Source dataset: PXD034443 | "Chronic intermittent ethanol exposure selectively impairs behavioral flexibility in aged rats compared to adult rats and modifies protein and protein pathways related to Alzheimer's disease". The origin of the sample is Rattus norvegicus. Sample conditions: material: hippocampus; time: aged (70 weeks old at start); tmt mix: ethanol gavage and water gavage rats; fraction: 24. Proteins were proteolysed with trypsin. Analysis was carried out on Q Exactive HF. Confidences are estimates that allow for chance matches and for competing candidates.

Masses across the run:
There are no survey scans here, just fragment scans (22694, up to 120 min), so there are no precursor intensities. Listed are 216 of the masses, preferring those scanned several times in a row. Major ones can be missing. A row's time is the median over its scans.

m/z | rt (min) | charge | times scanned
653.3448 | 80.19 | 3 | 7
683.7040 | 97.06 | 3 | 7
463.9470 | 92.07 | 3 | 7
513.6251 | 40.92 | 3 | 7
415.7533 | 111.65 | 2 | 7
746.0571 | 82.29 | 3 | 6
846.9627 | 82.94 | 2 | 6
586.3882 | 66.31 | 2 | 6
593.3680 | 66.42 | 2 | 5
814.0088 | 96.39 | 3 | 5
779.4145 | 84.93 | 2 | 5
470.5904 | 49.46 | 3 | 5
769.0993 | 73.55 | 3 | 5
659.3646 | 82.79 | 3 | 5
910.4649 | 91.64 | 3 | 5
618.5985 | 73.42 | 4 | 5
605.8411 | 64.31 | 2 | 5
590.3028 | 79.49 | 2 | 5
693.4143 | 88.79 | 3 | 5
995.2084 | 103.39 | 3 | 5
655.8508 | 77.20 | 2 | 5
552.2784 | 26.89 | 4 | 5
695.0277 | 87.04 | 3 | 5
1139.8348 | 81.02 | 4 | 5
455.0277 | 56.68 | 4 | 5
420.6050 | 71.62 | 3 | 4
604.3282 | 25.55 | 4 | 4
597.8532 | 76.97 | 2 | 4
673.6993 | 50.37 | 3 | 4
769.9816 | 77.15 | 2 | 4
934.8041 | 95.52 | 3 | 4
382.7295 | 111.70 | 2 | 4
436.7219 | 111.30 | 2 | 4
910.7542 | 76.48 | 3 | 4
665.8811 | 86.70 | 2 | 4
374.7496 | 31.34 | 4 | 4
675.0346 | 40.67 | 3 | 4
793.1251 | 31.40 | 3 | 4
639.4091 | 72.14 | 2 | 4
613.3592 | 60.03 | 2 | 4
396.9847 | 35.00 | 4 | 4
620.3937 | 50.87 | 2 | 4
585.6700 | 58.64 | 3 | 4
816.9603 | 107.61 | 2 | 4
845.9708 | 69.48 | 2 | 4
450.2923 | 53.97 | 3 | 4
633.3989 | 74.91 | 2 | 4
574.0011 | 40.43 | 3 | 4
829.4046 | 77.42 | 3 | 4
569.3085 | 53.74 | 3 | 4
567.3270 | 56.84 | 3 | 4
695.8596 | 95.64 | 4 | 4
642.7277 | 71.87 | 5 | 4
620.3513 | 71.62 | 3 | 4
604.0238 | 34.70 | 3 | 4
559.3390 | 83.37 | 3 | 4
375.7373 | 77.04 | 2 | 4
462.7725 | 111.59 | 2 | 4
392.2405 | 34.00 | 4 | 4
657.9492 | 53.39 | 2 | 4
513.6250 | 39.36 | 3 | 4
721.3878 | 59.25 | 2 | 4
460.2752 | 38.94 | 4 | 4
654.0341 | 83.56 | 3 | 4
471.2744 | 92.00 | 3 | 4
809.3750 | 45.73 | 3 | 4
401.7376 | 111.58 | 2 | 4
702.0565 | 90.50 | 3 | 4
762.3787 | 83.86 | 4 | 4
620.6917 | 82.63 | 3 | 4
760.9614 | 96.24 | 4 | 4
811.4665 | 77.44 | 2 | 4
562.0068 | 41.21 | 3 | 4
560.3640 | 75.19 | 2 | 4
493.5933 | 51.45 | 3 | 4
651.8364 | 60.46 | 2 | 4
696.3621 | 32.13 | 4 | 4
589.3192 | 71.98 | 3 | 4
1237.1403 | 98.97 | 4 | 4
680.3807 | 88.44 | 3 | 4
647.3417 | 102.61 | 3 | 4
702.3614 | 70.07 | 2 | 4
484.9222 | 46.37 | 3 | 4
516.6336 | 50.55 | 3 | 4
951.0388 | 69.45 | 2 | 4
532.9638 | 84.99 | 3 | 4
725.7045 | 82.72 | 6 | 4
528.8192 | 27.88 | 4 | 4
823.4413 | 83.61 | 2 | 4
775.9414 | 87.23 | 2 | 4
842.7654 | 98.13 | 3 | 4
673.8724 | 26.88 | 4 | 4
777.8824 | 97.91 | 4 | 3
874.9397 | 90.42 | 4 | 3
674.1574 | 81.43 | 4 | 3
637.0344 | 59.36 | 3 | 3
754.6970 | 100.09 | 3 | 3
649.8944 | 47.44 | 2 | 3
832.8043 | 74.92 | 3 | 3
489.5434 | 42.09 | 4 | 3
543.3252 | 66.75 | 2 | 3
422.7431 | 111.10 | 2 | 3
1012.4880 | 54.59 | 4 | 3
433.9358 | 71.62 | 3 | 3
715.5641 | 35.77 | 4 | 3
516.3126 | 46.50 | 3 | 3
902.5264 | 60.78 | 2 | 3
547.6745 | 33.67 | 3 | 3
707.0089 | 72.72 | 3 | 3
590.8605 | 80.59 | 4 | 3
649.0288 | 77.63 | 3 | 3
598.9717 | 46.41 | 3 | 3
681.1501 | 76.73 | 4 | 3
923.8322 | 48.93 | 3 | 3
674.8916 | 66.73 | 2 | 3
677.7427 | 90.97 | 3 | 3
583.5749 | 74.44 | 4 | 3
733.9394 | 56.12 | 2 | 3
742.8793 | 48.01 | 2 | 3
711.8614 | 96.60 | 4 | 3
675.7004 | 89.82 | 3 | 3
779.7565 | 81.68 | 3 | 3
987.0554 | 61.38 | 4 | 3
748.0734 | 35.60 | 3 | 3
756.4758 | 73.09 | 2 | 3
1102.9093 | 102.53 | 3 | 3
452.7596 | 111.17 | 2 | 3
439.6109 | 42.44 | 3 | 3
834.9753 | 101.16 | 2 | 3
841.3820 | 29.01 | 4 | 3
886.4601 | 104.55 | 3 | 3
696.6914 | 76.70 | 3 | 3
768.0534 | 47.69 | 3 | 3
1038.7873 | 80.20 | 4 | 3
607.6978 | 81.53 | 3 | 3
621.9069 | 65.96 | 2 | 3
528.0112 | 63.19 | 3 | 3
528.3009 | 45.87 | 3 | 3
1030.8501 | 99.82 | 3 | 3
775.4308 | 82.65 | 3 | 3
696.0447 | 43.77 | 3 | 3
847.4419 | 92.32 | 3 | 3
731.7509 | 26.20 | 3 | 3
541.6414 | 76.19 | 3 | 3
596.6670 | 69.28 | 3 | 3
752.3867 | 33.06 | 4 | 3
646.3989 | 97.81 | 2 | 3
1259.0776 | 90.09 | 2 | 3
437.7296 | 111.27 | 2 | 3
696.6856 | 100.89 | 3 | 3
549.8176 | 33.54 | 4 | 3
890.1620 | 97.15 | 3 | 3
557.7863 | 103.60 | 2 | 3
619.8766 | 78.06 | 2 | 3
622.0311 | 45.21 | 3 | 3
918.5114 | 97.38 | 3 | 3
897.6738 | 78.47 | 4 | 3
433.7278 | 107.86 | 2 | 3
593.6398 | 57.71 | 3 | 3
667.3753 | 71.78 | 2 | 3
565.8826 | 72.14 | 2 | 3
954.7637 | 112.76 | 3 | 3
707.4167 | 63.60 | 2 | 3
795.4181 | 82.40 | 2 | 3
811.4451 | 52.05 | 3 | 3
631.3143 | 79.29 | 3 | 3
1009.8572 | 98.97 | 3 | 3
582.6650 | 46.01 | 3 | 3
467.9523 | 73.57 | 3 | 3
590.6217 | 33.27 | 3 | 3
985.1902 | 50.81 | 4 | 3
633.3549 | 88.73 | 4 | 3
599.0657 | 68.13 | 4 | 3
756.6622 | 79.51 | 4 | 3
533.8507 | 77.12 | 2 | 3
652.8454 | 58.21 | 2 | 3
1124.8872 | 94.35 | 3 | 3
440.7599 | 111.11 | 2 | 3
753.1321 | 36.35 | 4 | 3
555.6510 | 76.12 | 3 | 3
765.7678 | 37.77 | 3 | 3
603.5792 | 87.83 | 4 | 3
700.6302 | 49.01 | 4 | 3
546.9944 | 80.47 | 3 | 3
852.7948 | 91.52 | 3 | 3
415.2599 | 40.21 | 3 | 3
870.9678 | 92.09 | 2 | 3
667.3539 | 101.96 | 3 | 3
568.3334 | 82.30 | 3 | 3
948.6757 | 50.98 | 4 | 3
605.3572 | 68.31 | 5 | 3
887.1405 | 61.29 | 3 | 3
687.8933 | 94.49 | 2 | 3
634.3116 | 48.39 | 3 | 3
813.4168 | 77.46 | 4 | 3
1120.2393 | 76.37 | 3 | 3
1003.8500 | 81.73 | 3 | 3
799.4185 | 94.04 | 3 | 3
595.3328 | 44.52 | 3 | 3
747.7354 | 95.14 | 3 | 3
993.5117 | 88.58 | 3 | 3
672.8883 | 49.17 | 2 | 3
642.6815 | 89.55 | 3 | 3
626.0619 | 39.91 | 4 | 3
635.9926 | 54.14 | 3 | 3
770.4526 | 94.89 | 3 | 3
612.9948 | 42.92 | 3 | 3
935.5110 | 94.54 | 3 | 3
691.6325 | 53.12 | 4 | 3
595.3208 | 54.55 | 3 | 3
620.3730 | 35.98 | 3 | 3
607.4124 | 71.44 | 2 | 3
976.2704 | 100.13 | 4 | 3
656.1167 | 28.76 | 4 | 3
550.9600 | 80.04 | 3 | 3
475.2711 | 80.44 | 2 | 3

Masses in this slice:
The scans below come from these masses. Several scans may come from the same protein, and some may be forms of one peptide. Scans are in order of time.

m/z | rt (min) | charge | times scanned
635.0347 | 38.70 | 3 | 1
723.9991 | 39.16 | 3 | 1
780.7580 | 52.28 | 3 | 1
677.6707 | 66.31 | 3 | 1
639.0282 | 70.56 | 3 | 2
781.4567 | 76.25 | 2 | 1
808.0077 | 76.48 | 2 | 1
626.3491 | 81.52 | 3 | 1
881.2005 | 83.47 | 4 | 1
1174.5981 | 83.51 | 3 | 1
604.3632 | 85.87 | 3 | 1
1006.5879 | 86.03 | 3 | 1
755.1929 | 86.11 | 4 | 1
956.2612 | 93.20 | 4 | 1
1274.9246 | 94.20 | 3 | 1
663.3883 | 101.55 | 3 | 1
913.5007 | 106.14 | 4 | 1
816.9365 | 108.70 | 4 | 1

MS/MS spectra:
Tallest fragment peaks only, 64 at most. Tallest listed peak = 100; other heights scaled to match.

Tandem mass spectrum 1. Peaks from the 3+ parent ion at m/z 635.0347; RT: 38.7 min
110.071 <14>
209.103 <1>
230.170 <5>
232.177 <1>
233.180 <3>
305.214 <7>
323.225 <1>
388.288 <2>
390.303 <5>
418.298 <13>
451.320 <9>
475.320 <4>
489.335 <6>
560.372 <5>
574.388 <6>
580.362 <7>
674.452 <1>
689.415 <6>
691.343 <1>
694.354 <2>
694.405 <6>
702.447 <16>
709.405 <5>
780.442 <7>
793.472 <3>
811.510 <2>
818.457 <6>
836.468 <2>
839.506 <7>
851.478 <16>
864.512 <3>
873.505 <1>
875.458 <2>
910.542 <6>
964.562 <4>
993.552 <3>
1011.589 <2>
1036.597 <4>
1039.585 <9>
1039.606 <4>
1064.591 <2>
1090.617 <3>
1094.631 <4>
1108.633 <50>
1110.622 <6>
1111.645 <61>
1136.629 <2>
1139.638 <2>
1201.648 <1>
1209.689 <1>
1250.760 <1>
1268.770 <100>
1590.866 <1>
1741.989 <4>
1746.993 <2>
Assignment: [TMTpro]-GLVQHAEAVNEK[TMTpro] 0.95
From: Laminin subunit alpha 2 (Lama2, A0A8I5ZPP7)
Identified fragments: 702.447 -> b4+, 110.071 -> immonium H, 1039.585 -> b7+, 451.320 -> y1+, 839.506 -> b5+, 580.362 -> y2+, 305.214 -> tag ion, 694.405 -> y3+, 1110.622 -> b8+, 574.388 -> b3+, 910.542 -> b6+, 475.320 -> b2+, 864.512 -> y5+, 793.472 -> y4+, 993.552 -> y6+, 1064.591 -> y7+, 811.510 -> a5+, 1011.589 -> a7+, 1201.648 -> y8+, 674.452 -> a4+, 1209.689 -> b9+

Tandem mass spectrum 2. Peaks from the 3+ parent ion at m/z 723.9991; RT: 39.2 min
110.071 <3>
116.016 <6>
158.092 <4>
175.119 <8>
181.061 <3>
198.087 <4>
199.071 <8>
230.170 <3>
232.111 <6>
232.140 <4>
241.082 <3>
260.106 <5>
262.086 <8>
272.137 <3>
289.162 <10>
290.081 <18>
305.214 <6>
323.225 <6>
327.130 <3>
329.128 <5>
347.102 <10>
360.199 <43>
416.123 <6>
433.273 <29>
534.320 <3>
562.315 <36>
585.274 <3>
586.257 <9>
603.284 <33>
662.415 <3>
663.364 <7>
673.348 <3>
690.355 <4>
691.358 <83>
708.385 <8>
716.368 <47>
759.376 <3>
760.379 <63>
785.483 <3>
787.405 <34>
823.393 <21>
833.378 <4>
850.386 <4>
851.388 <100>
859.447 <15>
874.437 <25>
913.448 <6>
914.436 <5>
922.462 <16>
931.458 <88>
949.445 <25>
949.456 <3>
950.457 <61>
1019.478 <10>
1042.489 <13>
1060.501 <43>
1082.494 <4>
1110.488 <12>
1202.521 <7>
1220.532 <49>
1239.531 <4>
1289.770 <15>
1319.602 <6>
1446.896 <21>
Assignment: [TMTpro]-QEEC[Carbamidomethyl]VC[Carbamidomethyl]EGSALQDAGGR 0.99
From: Protrudin (Zfyve27, Q6P7B7)
Identified fragments: 851.388 -> b4+, 931.458 -> y10+, 691.358 -> b3+, 950.457 -> b5+, 1220.532 -> y12+, 716.368 -> y7+, 360.199 -> y4+, 1060.501 -> y11+, 562.315 -> b2+, 787.405 -> y8+, 603.284 -> y6+, 433.273 -> b1+, 874.437 -> y9+, 823.393 -> a4+, 290.081 -> internal EC[Carbamidomethyl], 922.462 -> a5+, 1042.489 -> y11-H2O+, 1110.488 -> b6+, 289.162 -> y3+, 347.102 -> internal C[Carbamidomethyl]EG, 586.257 -> y6-NH3+, 262.086 -> internal EC[Carbamidomethyl]-CO, 175.119 -> y1+, 1202.521 -> y12-H2O+, 663.364 -> a3+, 305.214 -> tag ion, 913.448 -> y10-H2O+, 1319.602 -> y13+, 232.111 -> internal C[Carbamidomethyl]V-CO, 260.106 -> internal C[Carbamidomethyl]V, 914.436 -> y10-NH3+, 833.378 -> b4-H2O+, 1239.531 -> b7+, 158.092 -> y1-NH3+, 1082.494 -> a6+, 232.140 -> y2+, 272.137 -> y3-NH3+, 534.320 -> a2+, 585.274 -> y6-H2O+, 673.348 -> b3-H2O+

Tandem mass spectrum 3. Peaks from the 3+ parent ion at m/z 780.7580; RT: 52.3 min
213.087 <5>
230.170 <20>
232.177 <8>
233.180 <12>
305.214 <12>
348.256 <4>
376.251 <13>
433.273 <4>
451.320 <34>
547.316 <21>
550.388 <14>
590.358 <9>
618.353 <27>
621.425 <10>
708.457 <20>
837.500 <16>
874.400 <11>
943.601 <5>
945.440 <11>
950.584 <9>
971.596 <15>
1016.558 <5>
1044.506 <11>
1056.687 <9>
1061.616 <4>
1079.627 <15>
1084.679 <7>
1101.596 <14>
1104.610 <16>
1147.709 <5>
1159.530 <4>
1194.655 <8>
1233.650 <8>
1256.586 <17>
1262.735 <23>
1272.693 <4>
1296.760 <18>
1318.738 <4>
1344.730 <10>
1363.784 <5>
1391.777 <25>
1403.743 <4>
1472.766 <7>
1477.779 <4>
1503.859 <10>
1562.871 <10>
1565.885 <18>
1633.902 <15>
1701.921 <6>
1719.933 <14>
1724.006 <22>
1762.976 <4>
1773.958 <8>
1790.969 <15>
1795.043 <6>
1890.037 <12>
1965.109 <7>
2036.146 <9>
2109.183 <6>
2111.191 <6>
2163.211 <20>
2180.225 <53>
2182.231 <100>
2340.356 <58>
Assignment: [TMTpro]-RPQTLALPDVAGGNGPETSR 0.90
From: Proton-associated sugar transporter A (Slc45a1, Q8K4S3)
Identified fragments: 1296.760 -> b9+, 1256.586 -> y13+, 971.596 -> b6+, 305.214 -> tag ion, 874.400 -> y9+, 945.440 -> y10+, 1044.506 -> y11+, 1056.687 -> a7+, 1084.679 -> b7+, 943.601 -> a6+, 1159.530 -> y12+

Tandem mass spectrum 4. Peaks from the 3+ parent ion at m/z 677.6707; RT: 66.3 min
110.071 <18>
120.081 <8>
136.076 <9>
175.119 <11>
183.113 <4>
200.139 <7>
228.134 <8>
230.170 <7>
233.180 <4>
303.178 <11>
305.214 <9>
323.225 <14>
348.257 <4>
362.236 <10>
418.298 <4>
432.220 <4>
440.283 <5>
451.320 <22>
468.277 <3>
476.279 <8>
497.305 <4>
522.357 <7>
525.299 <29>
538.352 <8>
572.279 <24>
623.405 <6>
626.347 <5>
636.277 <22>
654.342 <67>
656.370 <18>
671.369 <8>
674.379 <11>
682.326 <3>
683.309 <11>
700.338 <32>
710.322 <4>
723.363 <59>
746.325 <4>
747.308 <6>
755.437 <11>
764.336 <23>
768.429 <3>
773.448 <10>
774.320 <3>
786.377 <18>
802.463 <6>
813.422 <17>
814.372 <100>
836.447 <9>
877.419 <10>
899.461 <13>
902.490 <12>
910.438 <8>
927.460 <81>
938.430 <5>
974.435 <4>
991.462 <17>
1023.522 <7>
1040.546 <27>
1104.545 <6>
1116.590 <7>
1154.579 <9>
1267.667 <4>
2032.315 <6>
Assignment: [TMTpro]-GYEC[Carbamidomethyl]ILNIQGM[Oxidation]EQR 0.99
From: Plexin-A4 (Plxna4, D3ZES7)
Identified fragments: 814.372 -> b4+, 927.460 -> b5+, 654.342 -> b3+, 700.338 -> y6-CH4SO+, 525.299 -> b2+, 1040.546 -> b6+, 572.279 -> y5-CH4SO+, 764.336 -> y6+, 636.277 -> y5+, 786.377 -> a4+, 991.462 -> y8+, 813.422 -> y7-CH4SO+, 899.461 -> a5+, 175.119 -> y1+, 303.178 -> y2+, 877.419 -> y7+, 362.236 -> b1+, 1154.579 -> b7+, 305.214 -> tag ion, 136.076 -> immonium Y, 228.134 -> internal LN, 200.139 -> internal LN-CO, 1104.545 -> y9+, 747.308 -> y6-NH3+, 626.347 -> a3+, 1267.667 -> b8+, 974.435 -> y8-NH3+, 497.305 -> a2+, 746.325 -> y6-H2O+, 432.220 -> y3+

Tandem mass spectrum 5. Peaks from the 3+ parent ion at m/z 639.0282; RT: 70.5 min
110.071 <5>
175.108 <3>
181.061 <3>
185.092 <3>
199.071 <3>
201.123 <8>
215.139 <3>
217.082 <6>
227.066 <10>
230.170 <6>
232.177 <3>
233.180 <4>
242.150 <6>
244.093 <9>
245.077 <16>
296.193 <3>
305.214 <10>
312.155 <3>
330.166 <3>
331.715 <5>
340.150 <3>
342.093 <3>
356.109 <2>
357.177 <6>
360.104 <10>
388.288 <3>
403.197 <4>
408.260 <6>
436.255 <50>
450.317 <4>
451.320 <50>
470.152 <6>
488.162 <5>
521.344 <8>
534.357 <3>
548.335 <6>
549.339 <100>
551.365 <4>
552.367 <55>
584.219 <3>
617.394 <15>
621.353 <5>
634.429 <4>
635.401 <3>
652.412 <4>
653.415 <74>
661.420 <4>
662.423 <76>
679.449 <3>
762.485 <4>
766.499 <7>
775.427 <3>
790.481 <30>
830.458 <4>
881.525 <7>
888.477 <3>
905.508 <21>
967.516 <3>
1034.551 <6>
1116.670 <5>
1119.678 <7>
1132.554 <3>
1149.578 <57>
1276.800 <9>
Assignment: [TMTpro]-MILQDEDITTK[TMTpro] 0.99
From: Plexin-A4 (Plxna4, D3ZES7)
Identified fragments: 549.339 -> b2+, 662.423 -> b3+, 653.415 -> y3+, 1149.578 -> b7+, 552.367 -> y2+, 436.255 -> b1+, 451.320 -> y1+, 790.481 -> b4+, 905.508 -> b5+, 245.077 -> internal DE, 360.104 -> internal DED, 305.214 -> tag ion, 227.066 -> internal DE-H2O, 244.093 -> internal QD, 521.344 -> a2+, 766.499 -> y4+, 881.525 -> y5+, 408.260 -> a1+, 357.177 -> internal LQD, 1034.551 -> b6+, 217.082 -> internal DE-CO, 242.150 -> internal LQ, 488.162 -> internal QDED, 634.429 -> a3+, 762.485 -> a4+, 1132.554 -> b7-NH3+, 534.357 -> y2-H2O+, 330.166 -> internal DIT, 635.401 -> y3-H2O+, 215.139 -> internal IT, 342.093 -> internal DED-H2O, 888.477 -> b5-NH3+, 312.155 -> internal DIT-H2O

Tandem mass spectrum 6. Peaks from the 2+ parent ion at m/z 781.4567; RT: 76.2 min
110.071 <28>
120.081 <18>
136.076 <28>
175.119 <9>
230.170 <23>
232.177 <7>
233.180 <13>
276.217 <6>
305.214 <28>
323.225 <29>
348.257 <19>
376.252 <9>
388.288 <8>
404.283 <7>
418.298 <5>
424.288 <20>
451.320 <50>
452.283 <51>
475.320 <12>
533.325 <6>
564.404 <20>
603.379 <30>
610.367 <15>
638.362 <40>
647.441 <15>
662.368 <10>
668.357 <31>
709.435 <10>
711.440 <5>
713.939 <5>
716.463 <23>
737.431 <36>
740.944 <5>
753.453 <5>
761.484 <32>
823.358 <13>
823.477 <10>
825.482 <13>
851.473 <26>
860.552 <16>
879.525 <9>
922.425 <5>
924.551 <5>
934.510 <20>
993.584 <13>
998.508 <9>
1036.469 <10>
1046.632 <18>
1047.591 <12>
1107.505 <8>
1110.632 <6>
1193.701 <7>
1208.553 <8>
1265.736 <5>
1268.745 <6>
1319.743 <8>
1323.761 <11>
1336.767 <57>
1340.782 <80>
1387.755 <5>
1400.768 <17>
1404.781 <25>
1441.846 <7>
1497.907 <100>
Assignment: [TMTpro]-FWVNM[Oxidation]IK[TMTpro] 0.99
From: Plexin-A4 (Plxna4, D3ZES7)
Identified fragments: 452.283 -> b1+, 451.320 -> y1+, 638.362 -> b2+, 737.431 -> b3+, 761.484 -> y4-CH4SO+, 305.214 -> tag ion, 851.473 -> b4+, 424.288 -> a1+, 934.510 -> b5-CH4SO+, 564.404 -> y2+, 120.081 -> immonium F, 1046.632 -> y6-CH4SO+, 860.552 -> y5-CH4SO+, 647.441 -> y3-CH4SO+, 610.367 -> a2+, 825.482 -> y4+, 1047.591 -> b6-CH4SO+, 823.477 -> a4+, 709.435 -> a3+, 998.508 -> b5+, 1110.632 -> y6+, 924.551 -> y5+, 711.440 -> y3+
Another precursor seems to contribute: [TMTpro]-AVQLYQQTANVFENEER/3 at m/z 781.73, with 175.119 -> y1+, 475.320 -> b2+, 603.379 -> b3+, 716.463 -> b4+, 823.358 -> y6+, 879.525 -> b5+, 922.425 -> y7+, 1036.469 -> y8+, 1107.505 -> y9+, 1208.553 -> y10+

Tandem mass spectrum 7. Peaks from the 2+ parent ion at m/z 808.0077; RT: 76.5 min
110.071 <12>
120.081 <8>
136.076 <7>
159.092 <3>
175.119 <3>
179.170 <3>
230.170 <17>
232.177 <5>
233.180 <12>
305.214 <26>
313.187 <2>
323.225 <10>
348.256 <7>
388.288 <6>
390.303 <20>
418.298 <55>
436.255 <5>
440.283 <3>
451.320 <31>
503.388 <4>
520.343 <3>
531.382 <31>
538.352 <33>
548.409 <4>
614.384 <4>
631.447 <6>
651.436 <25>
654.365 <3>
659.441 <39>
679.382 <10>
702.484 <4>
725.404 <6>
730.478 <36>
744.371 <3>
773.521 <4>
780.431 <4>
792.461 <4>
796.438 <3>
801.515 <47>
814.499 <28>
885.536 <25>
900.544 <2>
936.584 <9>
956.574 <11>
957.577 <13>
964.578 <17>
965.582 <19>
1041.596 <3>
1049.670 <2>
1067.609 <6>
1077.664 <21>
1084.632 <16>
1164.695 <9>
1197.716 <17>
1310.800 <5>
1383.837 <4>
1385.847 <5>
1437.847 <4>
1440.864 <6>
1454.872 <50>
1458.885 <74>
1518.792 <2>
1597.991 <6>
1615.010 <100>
Assignment: [TMTpro]-LLQAAYLSK[TMTpro] 0.99
From: Plexin-A4 (Plxna4, D3ZES7)
Identified fragments: 1615.010 -> prec+, 418.298 -> b1+, 801.515 -> b5+, 659.441 -> b3+, 730.478 -> b4+, 538.352 -> y2+, 531.382 -> b2+, 451.320 -> y1+, 814.499 -> y4+, 305.214 -> tag ion, 651.436 -> y3+, 885.536 -> y5+, 1077.664 -> b7+, 390.303 -> a1+, 965.582 -> b6+ isotope, 964.578 -> b6+, 1197.716 -> y8+, 1084.632 -> y7+, 957.577 -> y6+ isotope, 956.574 -> y6+, 1164.695 -> b8+, 936.584 -> a6+, 136.076 -> immonium Y, 631.447 -> a3+, 1067.609 -> y7-NH3+, 773.521 -> a5+, 503.388 -> a2+, 702.484 -> a4+, 520.343 -> y2-H2O+, 1049.670 -> a7+, 313.187 -> internal LQA

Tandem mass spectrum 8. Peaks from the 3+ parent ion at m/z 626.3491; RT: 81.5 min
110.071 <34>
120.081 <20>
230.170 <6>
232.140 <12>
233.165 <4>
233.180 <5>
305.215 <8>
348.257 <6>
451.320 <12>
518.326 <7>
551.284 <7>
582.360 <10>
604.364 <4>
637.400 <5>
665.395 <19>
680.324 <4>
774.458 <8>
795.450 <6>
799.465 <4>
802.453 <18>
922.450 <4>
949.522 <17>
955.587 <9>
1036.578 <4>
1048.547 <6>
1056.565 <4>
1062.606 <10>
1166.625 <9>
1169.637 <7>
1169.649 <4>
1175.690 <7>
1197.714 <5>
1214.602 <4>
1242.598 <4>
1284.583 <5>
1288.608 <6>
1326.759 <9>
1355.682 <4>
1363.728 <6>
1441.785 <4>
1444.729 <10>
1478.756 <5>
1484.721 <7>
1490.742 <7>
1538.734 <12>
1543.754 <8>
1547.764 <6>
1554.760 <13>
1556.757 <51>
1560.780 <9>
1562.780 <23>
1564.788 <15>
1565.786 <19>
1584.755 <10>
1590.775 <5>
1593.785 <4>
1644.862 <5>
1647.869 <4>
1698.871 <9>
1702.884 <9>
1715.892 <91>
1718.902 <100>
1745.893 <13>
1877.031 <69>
Assignment: unassigned

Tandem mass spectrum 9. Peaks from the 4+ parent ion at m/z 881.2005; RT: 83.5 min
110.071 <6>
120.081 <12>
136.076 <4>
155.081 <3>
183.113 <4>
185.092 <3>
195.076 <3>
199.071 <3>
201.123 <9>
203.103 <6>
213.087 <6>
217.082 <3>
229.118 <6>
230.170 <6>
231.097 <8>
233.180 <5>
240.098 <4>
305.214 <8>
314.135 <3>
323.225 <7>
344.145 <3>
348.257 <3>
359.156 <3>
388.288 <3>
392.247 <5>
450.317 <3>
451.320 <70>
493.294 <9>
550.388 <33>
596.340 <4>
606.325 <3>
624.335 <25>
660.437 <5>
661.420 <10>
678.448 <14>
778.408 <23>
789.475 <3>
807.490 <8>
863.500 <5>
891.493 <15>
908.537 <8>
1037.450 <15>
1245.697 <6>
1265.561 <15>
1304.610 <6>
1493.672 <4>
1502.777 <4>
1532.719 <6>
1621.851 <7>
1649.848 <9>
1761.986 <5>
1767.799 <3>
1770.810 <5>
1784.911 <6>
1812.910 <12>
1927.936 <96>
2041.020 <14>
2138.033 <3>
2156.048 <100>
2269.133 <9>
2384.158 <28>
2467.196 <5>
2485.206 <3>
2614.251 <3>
Assignment: [TMTpro]-STMPGLPTRPC[Carbamidomethyl]FYDIDLDTETEQVK[TMTpro] 0.99
From: Monofunctional C1-tetrahydrofolate synthase, mitochondrial (Mthfd1l, B2GUZ3)
Identified fragments: 2156.048 -> b16+, 1927.936 -> b14+, 451.320 -> y1+, 550.388 -> y2+, 2384.158 -> b18+, 624.335 -> b3+, 778.408 -> b5+, 891.493 -> b6+, 678.448 -> y3+, 2041.020 -> b15+, 120.081 -> immonium F, 1812.910 -> b13+, 661.420 -> y3-NH3+, 1649.848 -> b12+, 493.294 -> b2+, 2269.133 -> b17+, 201.123 -> internal DI-CO, 231.097 -> internal TE, 908.537 -> y5+, 807.490 -> y4+, 305.214 -> tag ion, 1621.851 -> a12+, 1245.697 -> b9+, 203.103 -> internal TE-CO, 229.118 -> internal DI, 213.087 -> internal TE-H2O, 1784.911 -> a13+, 392.247 -> b1+, 2467.196 -> b19-H2O+, 660.437 -> y3-H2O+, 863.500 -> a6+, 596.340 -> a3+, 136.076 -> immonium Y, 1502.777 -> b11+, 155.081 -> internal PG, 2138.033 -> b16-H2O+, 217.082 -> internal DT, 2614.251 -> b20+, 789.475 -> y4-H2O+, 2485.206 -> b19+, 199.071 -> internal DT-H2O, 344.145 -> internal DID, 606.325 -> b3-H2O+, 359.156 -> internal TEQ

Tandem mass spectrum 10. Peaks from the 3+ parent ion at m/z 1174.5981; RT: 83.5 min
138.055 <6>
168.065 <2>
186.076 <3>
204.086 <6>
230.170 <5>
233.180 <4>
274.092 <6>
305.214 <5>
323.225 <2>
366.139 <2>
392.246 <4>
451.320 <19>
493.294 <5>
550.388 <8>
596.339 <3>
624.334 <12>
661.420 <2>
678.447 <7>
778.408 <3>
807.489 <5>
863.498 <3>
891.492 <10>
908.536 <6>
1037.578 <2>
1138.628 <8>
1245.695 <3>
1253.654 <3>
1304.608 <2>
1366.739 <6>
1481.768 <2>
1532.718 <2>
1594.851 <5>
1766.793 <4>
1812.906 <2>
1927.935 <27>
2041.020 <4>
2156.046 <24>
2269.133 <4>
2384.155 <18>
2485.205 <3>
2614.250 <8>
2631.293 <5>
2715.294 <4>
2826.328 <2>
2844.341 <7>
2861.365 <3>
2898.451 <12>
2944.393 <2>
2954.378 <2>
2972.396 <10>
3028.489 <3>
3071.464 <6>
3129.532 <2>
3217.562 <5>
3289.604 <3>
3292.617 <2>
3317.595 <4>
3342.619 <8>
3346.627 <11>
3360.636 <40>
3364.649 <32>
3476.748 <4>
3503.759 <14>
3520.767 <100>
The same neutral mass as scan 9, at another charge and at about the same time. Shared peaks include that scan's b18+, b19+, b20+, y1+, y2+, y3+, y4+ and y5+.
Assignment: [TMTpro]-STMPGLPTRPC[Carbamidomethyl]FYDIDLDTETEQVK[TMTpro] 0.99
From: Monofunctional C1-tetrahydrofolate synthase, mitochondrial (Mthfd1l, B2GUZ3)
Identified fragments: 1927.935 -> b14+, 2156.046 -> b16+, 451.320 -> y1+, 2384.155 -> b18+, 2898.451 -> y22+, 624.334 -> b3+, 2972.396 -> b23+, 891.492 -> b6+, 2614.250 -> b20+, 1138.628 -> y7+, 550.388 -> y2+, 678.447 -> y3+, 2844.341 -> b22+, 908.536 -> y5+, 3071.464 -> b24+, 1366.739 -> y9+, 493.294 -> b2+, 2631.293 -> y19+, 807.489 -> y4+, 305.214 -> tag ion, 1594.851 -> y11+, 2269.133 -> b17+, 2041.020 -> b15+, 392.246 -> b1+, 2715.294 -> b21+, 1245.695 -> b9+, 2485.205 -> b19+, 778.408 -> b5+, 1253.654 -> y8+, 863.498 -> a6+, 596.339 -> a3+, 2826.328 -> b22-H2O+, 2944.393 -> a23+, 1812.906 -> b13+, 1481.768 -> y10+, 1037.578 -> y6+, 661.420 -> y3-NH3+, 2954.378 -> b23-H2O+

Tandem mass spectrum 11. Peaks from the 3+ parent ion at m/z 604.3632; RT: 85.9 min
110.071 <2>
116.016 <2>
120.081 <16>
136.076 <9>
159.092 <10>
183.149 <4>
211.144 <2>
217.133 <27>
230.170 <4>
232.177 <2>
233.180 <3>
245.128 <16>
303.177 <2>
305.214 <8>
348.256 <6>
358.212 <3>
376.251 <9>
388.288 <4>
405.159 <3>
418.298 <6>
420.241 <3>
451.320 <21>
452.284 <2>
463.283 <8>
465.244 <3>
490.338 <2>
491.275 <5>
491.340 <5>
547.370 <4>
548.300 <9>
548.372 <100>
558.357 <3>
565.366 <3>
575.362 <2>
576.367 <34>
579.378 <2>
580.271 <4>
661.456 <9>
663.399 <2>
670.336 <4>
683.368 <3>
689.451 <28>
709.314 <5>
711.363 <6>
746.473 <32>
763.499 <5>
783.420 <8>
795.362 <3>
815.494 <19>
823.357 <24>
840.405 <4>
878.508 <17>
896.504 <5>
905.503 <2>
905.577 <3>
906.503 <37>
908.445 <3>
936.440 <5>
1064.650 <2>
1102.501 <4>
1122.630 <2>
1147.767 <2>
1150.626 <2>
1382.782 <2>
Assignment: [TMTpro]-ASLLGC[Carbamidomethyl]PFLPK[TMTpro] 0.99
From: Prickle-like protein 1 (Prickle1, Q71QF9)
Identified fragments: 548.372 -> y2+, 906.503 -> b6+, 576.367 -> b3+, 746.473 -> b5+, 689.451 -> b4+, 217.133 -> internal PF-CO, 451.320 -> y1+, 878.508 -> a6+, 120.081 -> immonium F, 245.128 -> internal PF, 661.456 -> y3+, 376.251 -> b1+, 305.214 -> tag ion, 463.283 -> b2+, 348.256 -> a1+, 183.149 -> internal LP-CO, 558.357 -> b3-H2O+, 905.577 -> y5+, 358.212 -> internal PFL, 405.159 -> internal C[Carbamidomethyl]PF, 1150.626 -> b8+, 1122.630 -> y7+, 211.144 -> internal LP

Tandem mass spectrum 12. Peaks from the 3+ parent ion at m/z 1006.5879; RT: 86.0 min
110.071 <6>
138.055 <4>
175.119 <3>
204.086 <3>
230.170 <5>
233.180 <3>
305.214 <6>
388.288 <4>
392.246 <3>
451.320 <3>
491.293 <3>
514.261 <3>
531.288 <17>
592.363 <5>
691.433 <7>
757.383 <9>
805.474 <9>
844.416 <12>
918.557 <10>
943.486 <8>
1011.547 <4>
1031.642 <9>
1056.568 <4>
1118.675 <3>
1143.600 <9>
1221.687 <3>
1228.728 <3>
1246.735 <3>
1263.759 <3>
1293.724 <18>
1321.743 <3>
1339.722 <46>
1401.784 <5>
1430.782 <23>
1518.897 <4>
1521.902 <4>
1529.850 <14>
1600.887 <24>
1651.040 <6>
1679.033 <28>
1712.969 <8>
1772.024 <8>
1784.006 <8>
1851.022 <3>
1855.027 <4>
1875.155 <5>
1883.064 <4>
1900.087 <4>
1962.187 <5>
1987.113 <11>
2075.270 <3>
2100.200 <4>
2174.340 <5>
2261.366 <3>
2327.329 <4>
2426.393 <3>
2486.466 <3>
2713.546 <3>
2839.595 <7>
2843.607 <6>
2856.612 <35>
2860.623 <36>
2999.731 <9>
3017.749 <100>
Assignment: [TMTpro]-SSLVNLLSQK[TMTpro]PVSIVSPEPGTTR 0.99
From: 5-taurinomethyluridine-[tRNA] synthase subunit GTPB3, mitochondrial (Gtpbp3, Q5PQQ1)
Identified fragments: 3017.749 -> prec+, 1339.722 -> y13+, 1679.033 -> b10+, 531.288 -> y5+, 844.416 -> y8+, 1987.113 -> y16+, 918.557 -> b6+, 805.474 -> b5+, 757.383 -> y7+, 1143.600 -> y11+, 1031.642 -> b7+, 1772.024 -> y14+, 943.486 -> y9+, 691.433 -> b4+, 305.214 -> tag ion, 1651.040 -> a10+, 2174.340 -> b15+, 592.363 -> b3+, 1962.187 -> b13+, 1875.155 -> b12+, 2100.200 -> y17+, 1056.568 -> y10+, 1900.087 -> y15+, 2327.329 -> y19+, 1883.064 -> y15-NH3+, 1118.675 -> b8+, 175.119 -> y1+, 1228.728 -> b9-H2O+, 2075.270 -> b14+, 1246.735 -> b9+, 392.246 -> b1+, 2261.366 -> b16+, 2426.393 -> y20+, 514.261 -> y5-NH3+

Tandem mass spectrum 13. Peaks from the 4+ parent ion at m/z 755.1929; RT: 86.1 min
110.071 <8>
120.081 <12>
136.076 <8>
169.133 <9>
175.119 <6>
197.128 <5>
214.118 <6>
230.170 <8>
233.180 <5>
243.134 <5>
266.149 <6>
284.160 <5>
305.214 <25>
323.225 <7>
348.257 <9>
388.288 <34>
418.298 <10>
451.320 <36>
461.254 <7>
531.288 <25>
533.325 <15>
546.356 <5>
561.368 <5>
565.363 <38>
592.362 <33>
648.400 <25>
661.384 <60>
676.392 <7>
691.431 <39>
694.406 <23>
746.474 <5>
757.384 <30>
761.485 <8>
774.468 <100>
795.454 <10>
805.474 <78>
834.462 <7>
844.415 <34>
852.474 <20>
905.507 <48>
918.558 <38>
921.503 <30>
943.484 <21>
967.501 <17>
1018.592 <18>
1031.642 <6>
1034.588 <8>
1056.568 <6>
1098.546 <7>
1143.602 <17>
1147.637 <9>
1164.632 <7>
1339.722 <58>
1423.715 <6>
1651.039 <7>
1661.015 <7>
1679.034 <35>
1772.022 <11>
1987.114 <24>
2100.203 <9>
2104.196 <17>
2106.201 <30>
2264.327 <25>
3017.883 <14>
The same neutral mass as scan 12, in a different charge state and at about the same time. The peaks in common include that scan's y8+, y9+, y10+, y11+, y13+, y14+, y16+ and y17+.
Assignment: [TMTpro]-SSLVNLLSQK[TMTpro]PVSIVSPEPGTTR 0.99
From: 5-taurinomethyluridine-[tRNA] synthase subunit GTPB3, mitochondrial (Gtpbp3, Q5PQQ1)
Identified fragments: 805.474 -> b5+, 1339.722 -> y13+, 691.431 -> b4+, 918.558 -> b6+, 1679.034 -> b10+, 844.415 -> y8+, 592.362 -> b3+, 757.384 -> y7+, 531.288 -> y5+, 305.214 -> tag ion, 648.400 -> internal SQK[TMTpro], 1987.114 -> y16+, 943.484 -> y9+, 1143.602 -> y11+, 1772.022 -> y14+, 2100.203 -> y17+, 761.485 -> internal LSQK[TMTpro], 1661.015 -> b10-H2O+, 1651.039 -> a10+, 1056.568 -> y10+, 1031.642 -> b7+, 266.149 -> y5++, 175.119 -> y1+, 284.160 -> internal PVS
Another precursor seems to contribute: [TMTpro]-IDQLM[Oxidation]IEMDGTENK[TMTpro]/3 at m/z 754.39, with 451.320 -> y1+, 533.325 -> b2+, 565.363 -> y2+, 661.384 -> b3+, 694.406 -> y3+, 774.468 -> b4+, 795.454 -> y4+, 852.474 -> y5+, 921.503 -> b5+, 967.501 -> y6+, 1034.588 -> b6+, 1098.546 -> y7+

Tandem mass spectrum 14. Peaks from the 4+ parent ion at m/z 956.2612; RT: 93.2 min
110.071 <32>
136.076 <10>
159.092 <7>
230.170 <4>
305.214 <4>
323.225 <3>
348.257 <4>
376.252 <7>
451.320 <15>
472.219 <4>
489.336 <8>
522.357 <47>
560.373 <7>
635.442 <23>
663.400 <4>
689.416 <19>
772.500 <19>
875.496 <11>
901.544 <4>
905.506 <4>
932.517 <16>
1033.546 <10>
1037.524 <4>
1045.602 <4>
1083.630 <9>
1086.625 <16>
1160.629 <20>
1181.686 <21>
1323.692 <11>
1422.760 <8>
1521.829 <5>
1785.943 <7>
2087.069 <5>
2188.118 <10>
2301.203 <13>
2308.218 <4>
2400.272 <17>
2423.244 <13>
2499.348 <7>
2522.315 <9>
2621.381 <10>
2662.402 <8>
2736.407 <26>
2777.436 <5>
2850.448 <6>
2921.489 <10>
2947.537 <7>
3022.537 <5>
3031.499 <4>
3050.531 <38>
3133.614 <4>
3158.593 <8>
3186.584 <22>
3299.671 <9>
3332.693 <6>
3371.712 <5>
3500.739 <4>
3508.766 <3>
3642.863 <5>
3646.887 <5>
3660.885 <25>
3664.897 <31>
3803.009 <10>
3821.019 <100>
Assignment: [TMTpro]-AIAEWGLDYVVLTSVDRDDVVDGGAEHIAK[TMTpro] 0.99
From: Lipoyl synthase, mitochondrial (Lias, Q5XIH4)
Identified fragments: 522.357 -> y2+, 3050.531 -> b26+, 110.071 -> immonium H, 2736.407 -> b22+, 635.442 -> y3+, 1160.629 -> b8+, 689.416 -> b4+, 772.500 -> y4+, 2400.272 -> y20+, 1086.625 -> y8+, 932.517 -> b6+, 451.320 -> y1+, 2301.203 -> y19+, 2423.244 -> b19+, 1323.692 -> b9+, 875.496 -> b5+, 2188.118 -> y18+, 2921.489 -> b25+, 2621.381 -> b21+, 136.076 -> immonium Y, 2522.315 -> b20+, 1422.760 -> b10+, 2662.402 -> y22+, 489.336 -> b2+, 159.092 -> immonium W, 2499.348 -> y21+, 376.252 -> b1+, 1785.943 -> y14+, 560.373 -> b3+, 2947.537 -> y25+, 2850.448 -> b24+, 3022.537 -> a26+, 2777.436 -> y23+, 3371.712 -> b29+, 2087.069 -> y17+, 1521.829 -> b11+, 3133.614 -> y26+, 1045.602 -> b7+, 305.214 -> tag ion, 348.257 -> a1+, 2308.218 -> b18+, 472.219 -> internal WGLD, 901.544 -> y5+

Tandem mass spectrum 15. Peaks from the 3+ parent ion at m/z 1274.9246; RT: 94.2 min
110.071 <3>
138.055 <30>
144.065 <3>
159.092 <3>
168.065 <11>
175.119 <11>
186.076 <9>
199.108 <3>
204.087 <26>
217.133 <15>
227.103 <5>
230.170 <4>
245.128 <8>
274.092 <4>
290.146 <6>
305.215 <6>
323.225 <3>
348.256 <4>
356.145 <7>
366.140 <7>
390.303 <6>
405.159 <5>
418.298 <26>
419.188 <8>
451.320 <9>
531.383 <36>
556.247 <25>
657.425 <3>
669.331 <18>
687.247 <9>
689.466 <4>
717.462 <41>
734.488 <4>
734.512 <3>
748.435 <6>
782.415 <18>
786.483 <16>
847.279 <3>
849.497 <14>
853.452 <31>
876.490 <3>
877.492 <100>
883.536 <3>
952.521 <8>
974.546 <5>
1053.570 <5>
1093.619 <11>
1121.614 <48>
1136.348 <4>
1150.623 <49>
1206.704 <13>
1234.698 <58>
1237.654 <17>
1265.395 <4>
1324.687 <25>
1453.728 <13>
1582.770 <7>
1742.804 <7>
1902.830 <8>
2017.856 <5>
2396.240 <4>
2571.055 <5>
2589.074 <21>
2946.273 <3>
Assignment: [TMTpro]-IIWC[Carbamidomethyl]PFIPEESEDC[Carbamidomethyl]C[Carbamidomethyl]EESSPTVALLHEDR 0.99
From: Enhancer of mRNA-decapping protein 4 (Edc4, Q3ZAV8)
Identified fragments: 877.492 -> b4+, 1234.698 -> b7+, 1150.623 -> y10+, 1121.614 -> b6+, 717.462 -> b3+, 531.383 -> b2+, 853.452 -> y7+, 418.298 -> b1+, 1324.687 -> y12+, 556.247 -> y4+, 2589.074 -> y22+, 669.331 -> y5+, 782.415 -> y6+, 1237.654 -> y11+, 217.133 -> internal PF-CO, 849.497 -> a4+, 1206.704 -> a7+, 1453.728 -> y13+, 1093.619 -> a6+, 175.119 -> y1+, 687.247 -> internal PEESED, 419.188 -> y3+, 1902.830 -> y16+, 952.521 -> y8+, 245.128 -> internal PF, 1582.770 -> y14+, 356.145 -> internal PEE, 1742.804 -> y15+, 290.146 -> y2+, 390.303 -> a1+, 305.215 -> tag ion, 405.159 -> internal C[Carbamidomethyl]PF, 227.103 -> internal PE, 1053.570 -> y9+, 2571.055 -> y22-H2O+, 974.546 -> b5+, 2017.856 -> y17+, 689.466 -> a3+, 159.092 -> immonium W, 110.071 -> immonium H, 2946.273 -> y25+, 199.108 -> internal PT

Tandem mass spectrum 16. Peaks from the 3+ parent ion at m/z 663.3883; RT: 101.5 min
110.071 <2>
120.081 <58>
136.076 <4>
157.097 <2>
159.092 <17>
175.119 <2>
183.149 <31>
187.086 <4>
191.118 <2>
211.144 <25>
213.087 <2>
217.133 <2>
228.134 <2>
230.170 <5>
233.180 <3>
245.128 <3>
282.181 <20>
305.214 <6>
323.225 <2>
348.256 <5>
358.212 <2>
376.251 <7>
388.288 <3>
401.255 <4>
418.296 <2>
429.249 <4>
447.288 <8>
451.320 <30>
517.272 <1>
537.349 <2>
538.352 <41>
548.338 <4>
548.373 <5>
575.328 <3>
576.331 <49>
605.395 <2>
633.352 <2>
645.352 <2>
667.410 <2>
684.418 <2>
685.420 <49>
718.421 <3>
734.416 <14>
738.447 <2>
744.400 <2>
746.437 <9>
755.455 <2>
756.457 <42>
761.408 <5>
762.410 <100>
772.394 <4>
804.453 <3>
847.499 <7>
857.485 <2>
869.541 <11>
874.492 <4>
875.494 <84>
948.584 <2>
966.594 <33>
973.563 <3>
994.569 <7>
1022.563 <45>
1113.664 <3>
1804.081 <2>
Assignment: [TMTpro]-AAEWLFPLAFSK[TMTpro] 0.99
From: NAD(+) hydrolase SARM1 (Sarm1, D3ZUM2)
Identified fragments: 762.410 -> b4+, 875.494 -> b5+, 120.081 -> immonium F, 685.420 -> y3+, 576.331 -> b3+, 1022.563 -> b6+, 756.457 -> y4+, 538.352 -> y2+, 966.594 -> y6+, 183.149 -> internal PL-CO, 451.320 -> y1+, 211.144 -> internal PL, 282.181 -> internal PLA, 159.092 -> immonium W, 734.416 -> a4+, 869.541 -> y5+, 447.288 -> b2+, 376.251 -> b1+, 994.569 -> a6+, 847.499 -> a5+, 305.214 -> tag ion, 348.256 -> a1+, 429.249 -> internal FPLA, 548.338 -> a3+, 245.128 -> internal FP, 1113.664 -> y7+, 217.133 -> internal FP-CO, 358.212 -> internal LFP, 857.485 -> b5-H2O+, 667.410 -> y3-H2O+, 738.447 -> y4-H2O+, 744.400 -> b4-H2O+, 948.584 -> y6-H2O+

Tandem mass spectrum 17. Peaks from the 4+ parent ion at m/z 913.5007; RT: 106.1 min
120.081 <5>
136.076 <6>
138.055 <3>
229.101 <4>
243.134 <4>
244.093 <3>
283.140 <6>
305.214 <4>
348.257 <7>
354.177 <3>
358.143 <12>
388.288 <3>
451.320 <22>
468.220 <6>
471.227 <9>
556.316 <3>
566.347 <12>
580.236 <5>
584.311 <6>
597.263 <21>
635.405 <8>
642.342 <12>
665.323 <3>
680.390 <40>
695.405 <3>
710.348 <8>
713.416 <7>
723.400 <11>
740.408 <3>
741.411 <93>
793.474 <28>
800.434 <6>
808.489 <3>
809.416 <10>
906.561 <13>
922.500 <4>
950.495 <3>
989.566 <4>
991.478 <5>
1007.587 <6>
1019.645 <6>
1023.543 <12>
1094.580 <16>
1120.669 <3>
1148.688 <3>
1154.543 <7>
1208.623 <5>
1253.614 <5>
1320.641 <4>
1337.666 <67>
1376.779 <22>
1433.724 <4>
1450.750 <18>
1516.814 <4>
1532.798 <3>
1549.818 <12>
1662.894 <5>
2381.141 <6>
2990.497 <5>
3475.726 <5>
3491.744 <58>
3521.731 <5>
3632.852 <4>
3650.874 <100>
Assignment: [TMTpro]-SYSVPGQANEIVLLEAGLEPMELLINDK[TMTpro] 0.99
From: Neuronal pentraxin receptor (Nptxr, O35764)
Identified fragments: 741.411 -> b4+, 1337.666 -> b10+, 680.390 -> y3+, 793.474 -> y4+, 1376.779 -> y9+, 451.320 -> y1+, 597.263 -> internal PGQANE, 1450.750 -> b11+, 1094.580 -> b8+, 906.561 -> y5+, 642.342 -> b3+, 1549.818 -> b12+, 566.347 -> y2+, 1023.543 -> b7+, 358.143 -> internal EPM, 723.400 -> b4-H2O+, 471.227 -> internal LEPM, 713.416 -> a4+, 584.311 -> internal PMELL, 1019.645 -> y6+, 136.076 -> immonium Y, 283.140 -> internal PGQ, 468.220 -> internal PGQAN, 1662.894 -> b13+, 1208.623 -> b9+, 1320.641 -> b10-NH3+, 305.214 -> tag ion, 243.134 -> internal EI, 1433.724 -> b11-NH3+, 229.101 -> internal PM, 244.093 -> internal NE, 1532.798 -> b12-NH3+, 1148.688 -> y7+, 354.177 -> internal PGQA

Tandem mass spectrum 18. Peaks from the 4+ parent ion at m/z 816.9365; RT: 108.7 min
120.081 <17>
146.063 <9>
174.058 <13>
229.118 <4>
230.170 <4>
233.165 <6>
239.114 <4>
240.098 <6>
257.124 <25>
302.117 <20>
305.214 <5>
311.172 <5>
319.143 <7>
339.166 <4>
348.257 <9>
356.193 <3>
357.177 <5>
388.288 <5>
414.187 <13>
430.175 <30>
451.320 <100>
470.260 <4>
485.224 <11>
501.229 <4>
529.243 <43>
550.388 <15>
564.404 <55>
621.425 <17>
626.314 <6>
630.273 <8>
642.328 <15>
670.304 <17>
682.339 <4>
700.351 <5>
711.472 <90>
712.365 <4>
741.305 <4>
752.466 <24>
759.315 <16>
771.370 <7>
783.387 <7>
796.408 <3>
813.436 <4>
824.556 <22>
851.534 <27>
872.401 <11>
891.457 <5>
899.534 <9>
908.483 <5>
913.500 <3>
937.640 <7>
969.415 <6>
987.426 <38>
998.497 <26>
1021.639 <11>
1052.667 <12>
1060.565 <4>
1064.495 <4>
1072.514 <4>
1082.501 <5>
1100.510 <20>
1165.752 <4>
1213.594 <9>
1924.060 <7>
Assignment: [Acetyl]-MQQVLENLTELPSSTGAEEIDLIFLK[TMTpro] 0.99
From: Protein associated with LIN7 2, MAGUK p55 family member (Pals2, B5DFE0)
Identified fragments: 451.320 -> y1+, 711.472 -> y3+, 564.404 -> y2+, 529.243 -> b4+, 430.175 -> b3+, 998.497 -> b8+, 257.124 -> internal QQ, 824.556 -> y4+, 302.117 -> b2+, 120.081 -> immonium F, 642.328 -> b5+, 174.058 -> b1+, 1052.667 -> y6+, 146.063 -> a1+, 1924.060 -> y15+, 771.370 -> b6+, 937.640 -> y5+, 305.214 -> tag ion, 357.177 -> internal LEN, 1165.752 -> y7+, 229.118 -> internal ID, 501.229 -> internal PSSTGA, 470.260 -> internal QVLE, 339.166 -> internal LEN-H2O, 356.193 -> internal QQV

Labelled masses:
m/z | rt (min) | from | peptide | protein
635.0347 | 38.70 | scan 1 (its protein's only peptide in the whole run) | [TMTpro]-GLVQHAEAVNEK[TMTpro] | Lama2 (rests on one peptide)
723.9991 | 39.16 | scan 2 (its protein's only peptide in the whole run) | [TMTpro]-QEEC[Carbamidomethyl]VC[Carbamidomethyl]EGSALQDAGGR | Zfyve27 (rests on one peptide)
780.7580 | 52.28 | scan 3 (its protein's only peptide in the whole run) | [TMTpro]-RPQTLALPDVAGGNGPETSR | Slc45a1 (rests on one peptide)
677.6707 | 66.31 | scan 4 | [TMTpro]-GYEC[Carbamidomethyl]ILNIQGM[Oxidation]EQR | Plxna4
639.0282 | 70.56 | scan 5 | [TMTpro]-MILQDEDITTK[TMTpro] | Plxna4
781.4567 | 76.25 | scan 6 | [TMTpro]-FWVNM[Oxidation]IK[TMTpro] | Plxna4
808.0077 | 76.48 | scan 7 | [TMTpro]-LLQAAYLSK[TMTpro] | Plxna4
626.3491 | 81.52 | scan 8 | unknown | -
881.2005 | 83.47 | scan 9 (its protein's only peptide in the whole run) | [TMTpro]-STMPGLPTRPC[Carbamidomethyl]FYDIDLDTETEQVK[TMTpro] | Mthfd1l (rests on one peptide)
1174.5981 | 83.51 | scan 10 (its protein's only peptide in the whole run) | [TMTpro]-STMPGLPTRPC[Carbamidomethyl]FYDIDLDTETEQVK[TMTpro] | Mthfd1l (rests on one peptide)
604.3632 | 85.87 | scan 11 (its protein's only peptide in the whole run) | [TMTpro]-ASLLGC[Carbamidomethyl]PFLPK[TMTpro] | Prickle1 (rests on one peptide)
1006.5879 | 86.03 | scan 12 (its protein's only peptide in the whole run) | [TMTpro]-SSLVNLLSQK[TMTpro]PVSIVSPEPGTTR | Gtpbp3 (rests on one peptide)
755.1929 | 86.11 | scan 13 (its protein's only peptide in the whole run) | [TMTpro]-SSLVNLLSQK[TMTpro]PVSIVSPEPGTTR | Gtpbp3 (rests on one peptide)
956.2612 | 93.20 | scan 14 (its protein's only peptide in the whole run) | [TMTpro]-AIAEWGLDYVVLTSVDRDDVVDGGAEHIAK[TMTpro] | Lias (rests on one peptide)
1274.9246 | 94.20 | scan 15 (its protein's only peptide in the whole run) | [TMTpro]-IIWC[Carbamidomethyl]PFIPEESEDC[Carbamidomethyl]C[Carbamidomethyl]EESSPTVALLHEDR | Edc4 (rests on one peptide)
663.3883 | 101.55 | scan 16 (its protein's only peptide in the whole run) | [TMTpro]-AAEWLFPLAFSK[TMTpro] | Sarm1 (rests on one peptide)
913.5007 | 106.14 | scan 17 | [TMTpro]-SYSVPGQANEIVLLEAGLEPMELLINDK[TMTpro] | Nptxr
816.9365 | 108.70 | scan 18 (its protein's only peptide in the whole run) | [Acetyl]-MQQVLENLTELPSSTGAEEIDLIFLK[TMTpro] | Pals2 (rests on one peptide)

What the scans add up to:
- Scans 4, 5, 6 and 7: 4 peptides of Plexin-A4 (Plxna4, D3ZES7). These scans cover residues 308-316, 735-748, 1562-1572 and 1746-1752 of its 1893 residues.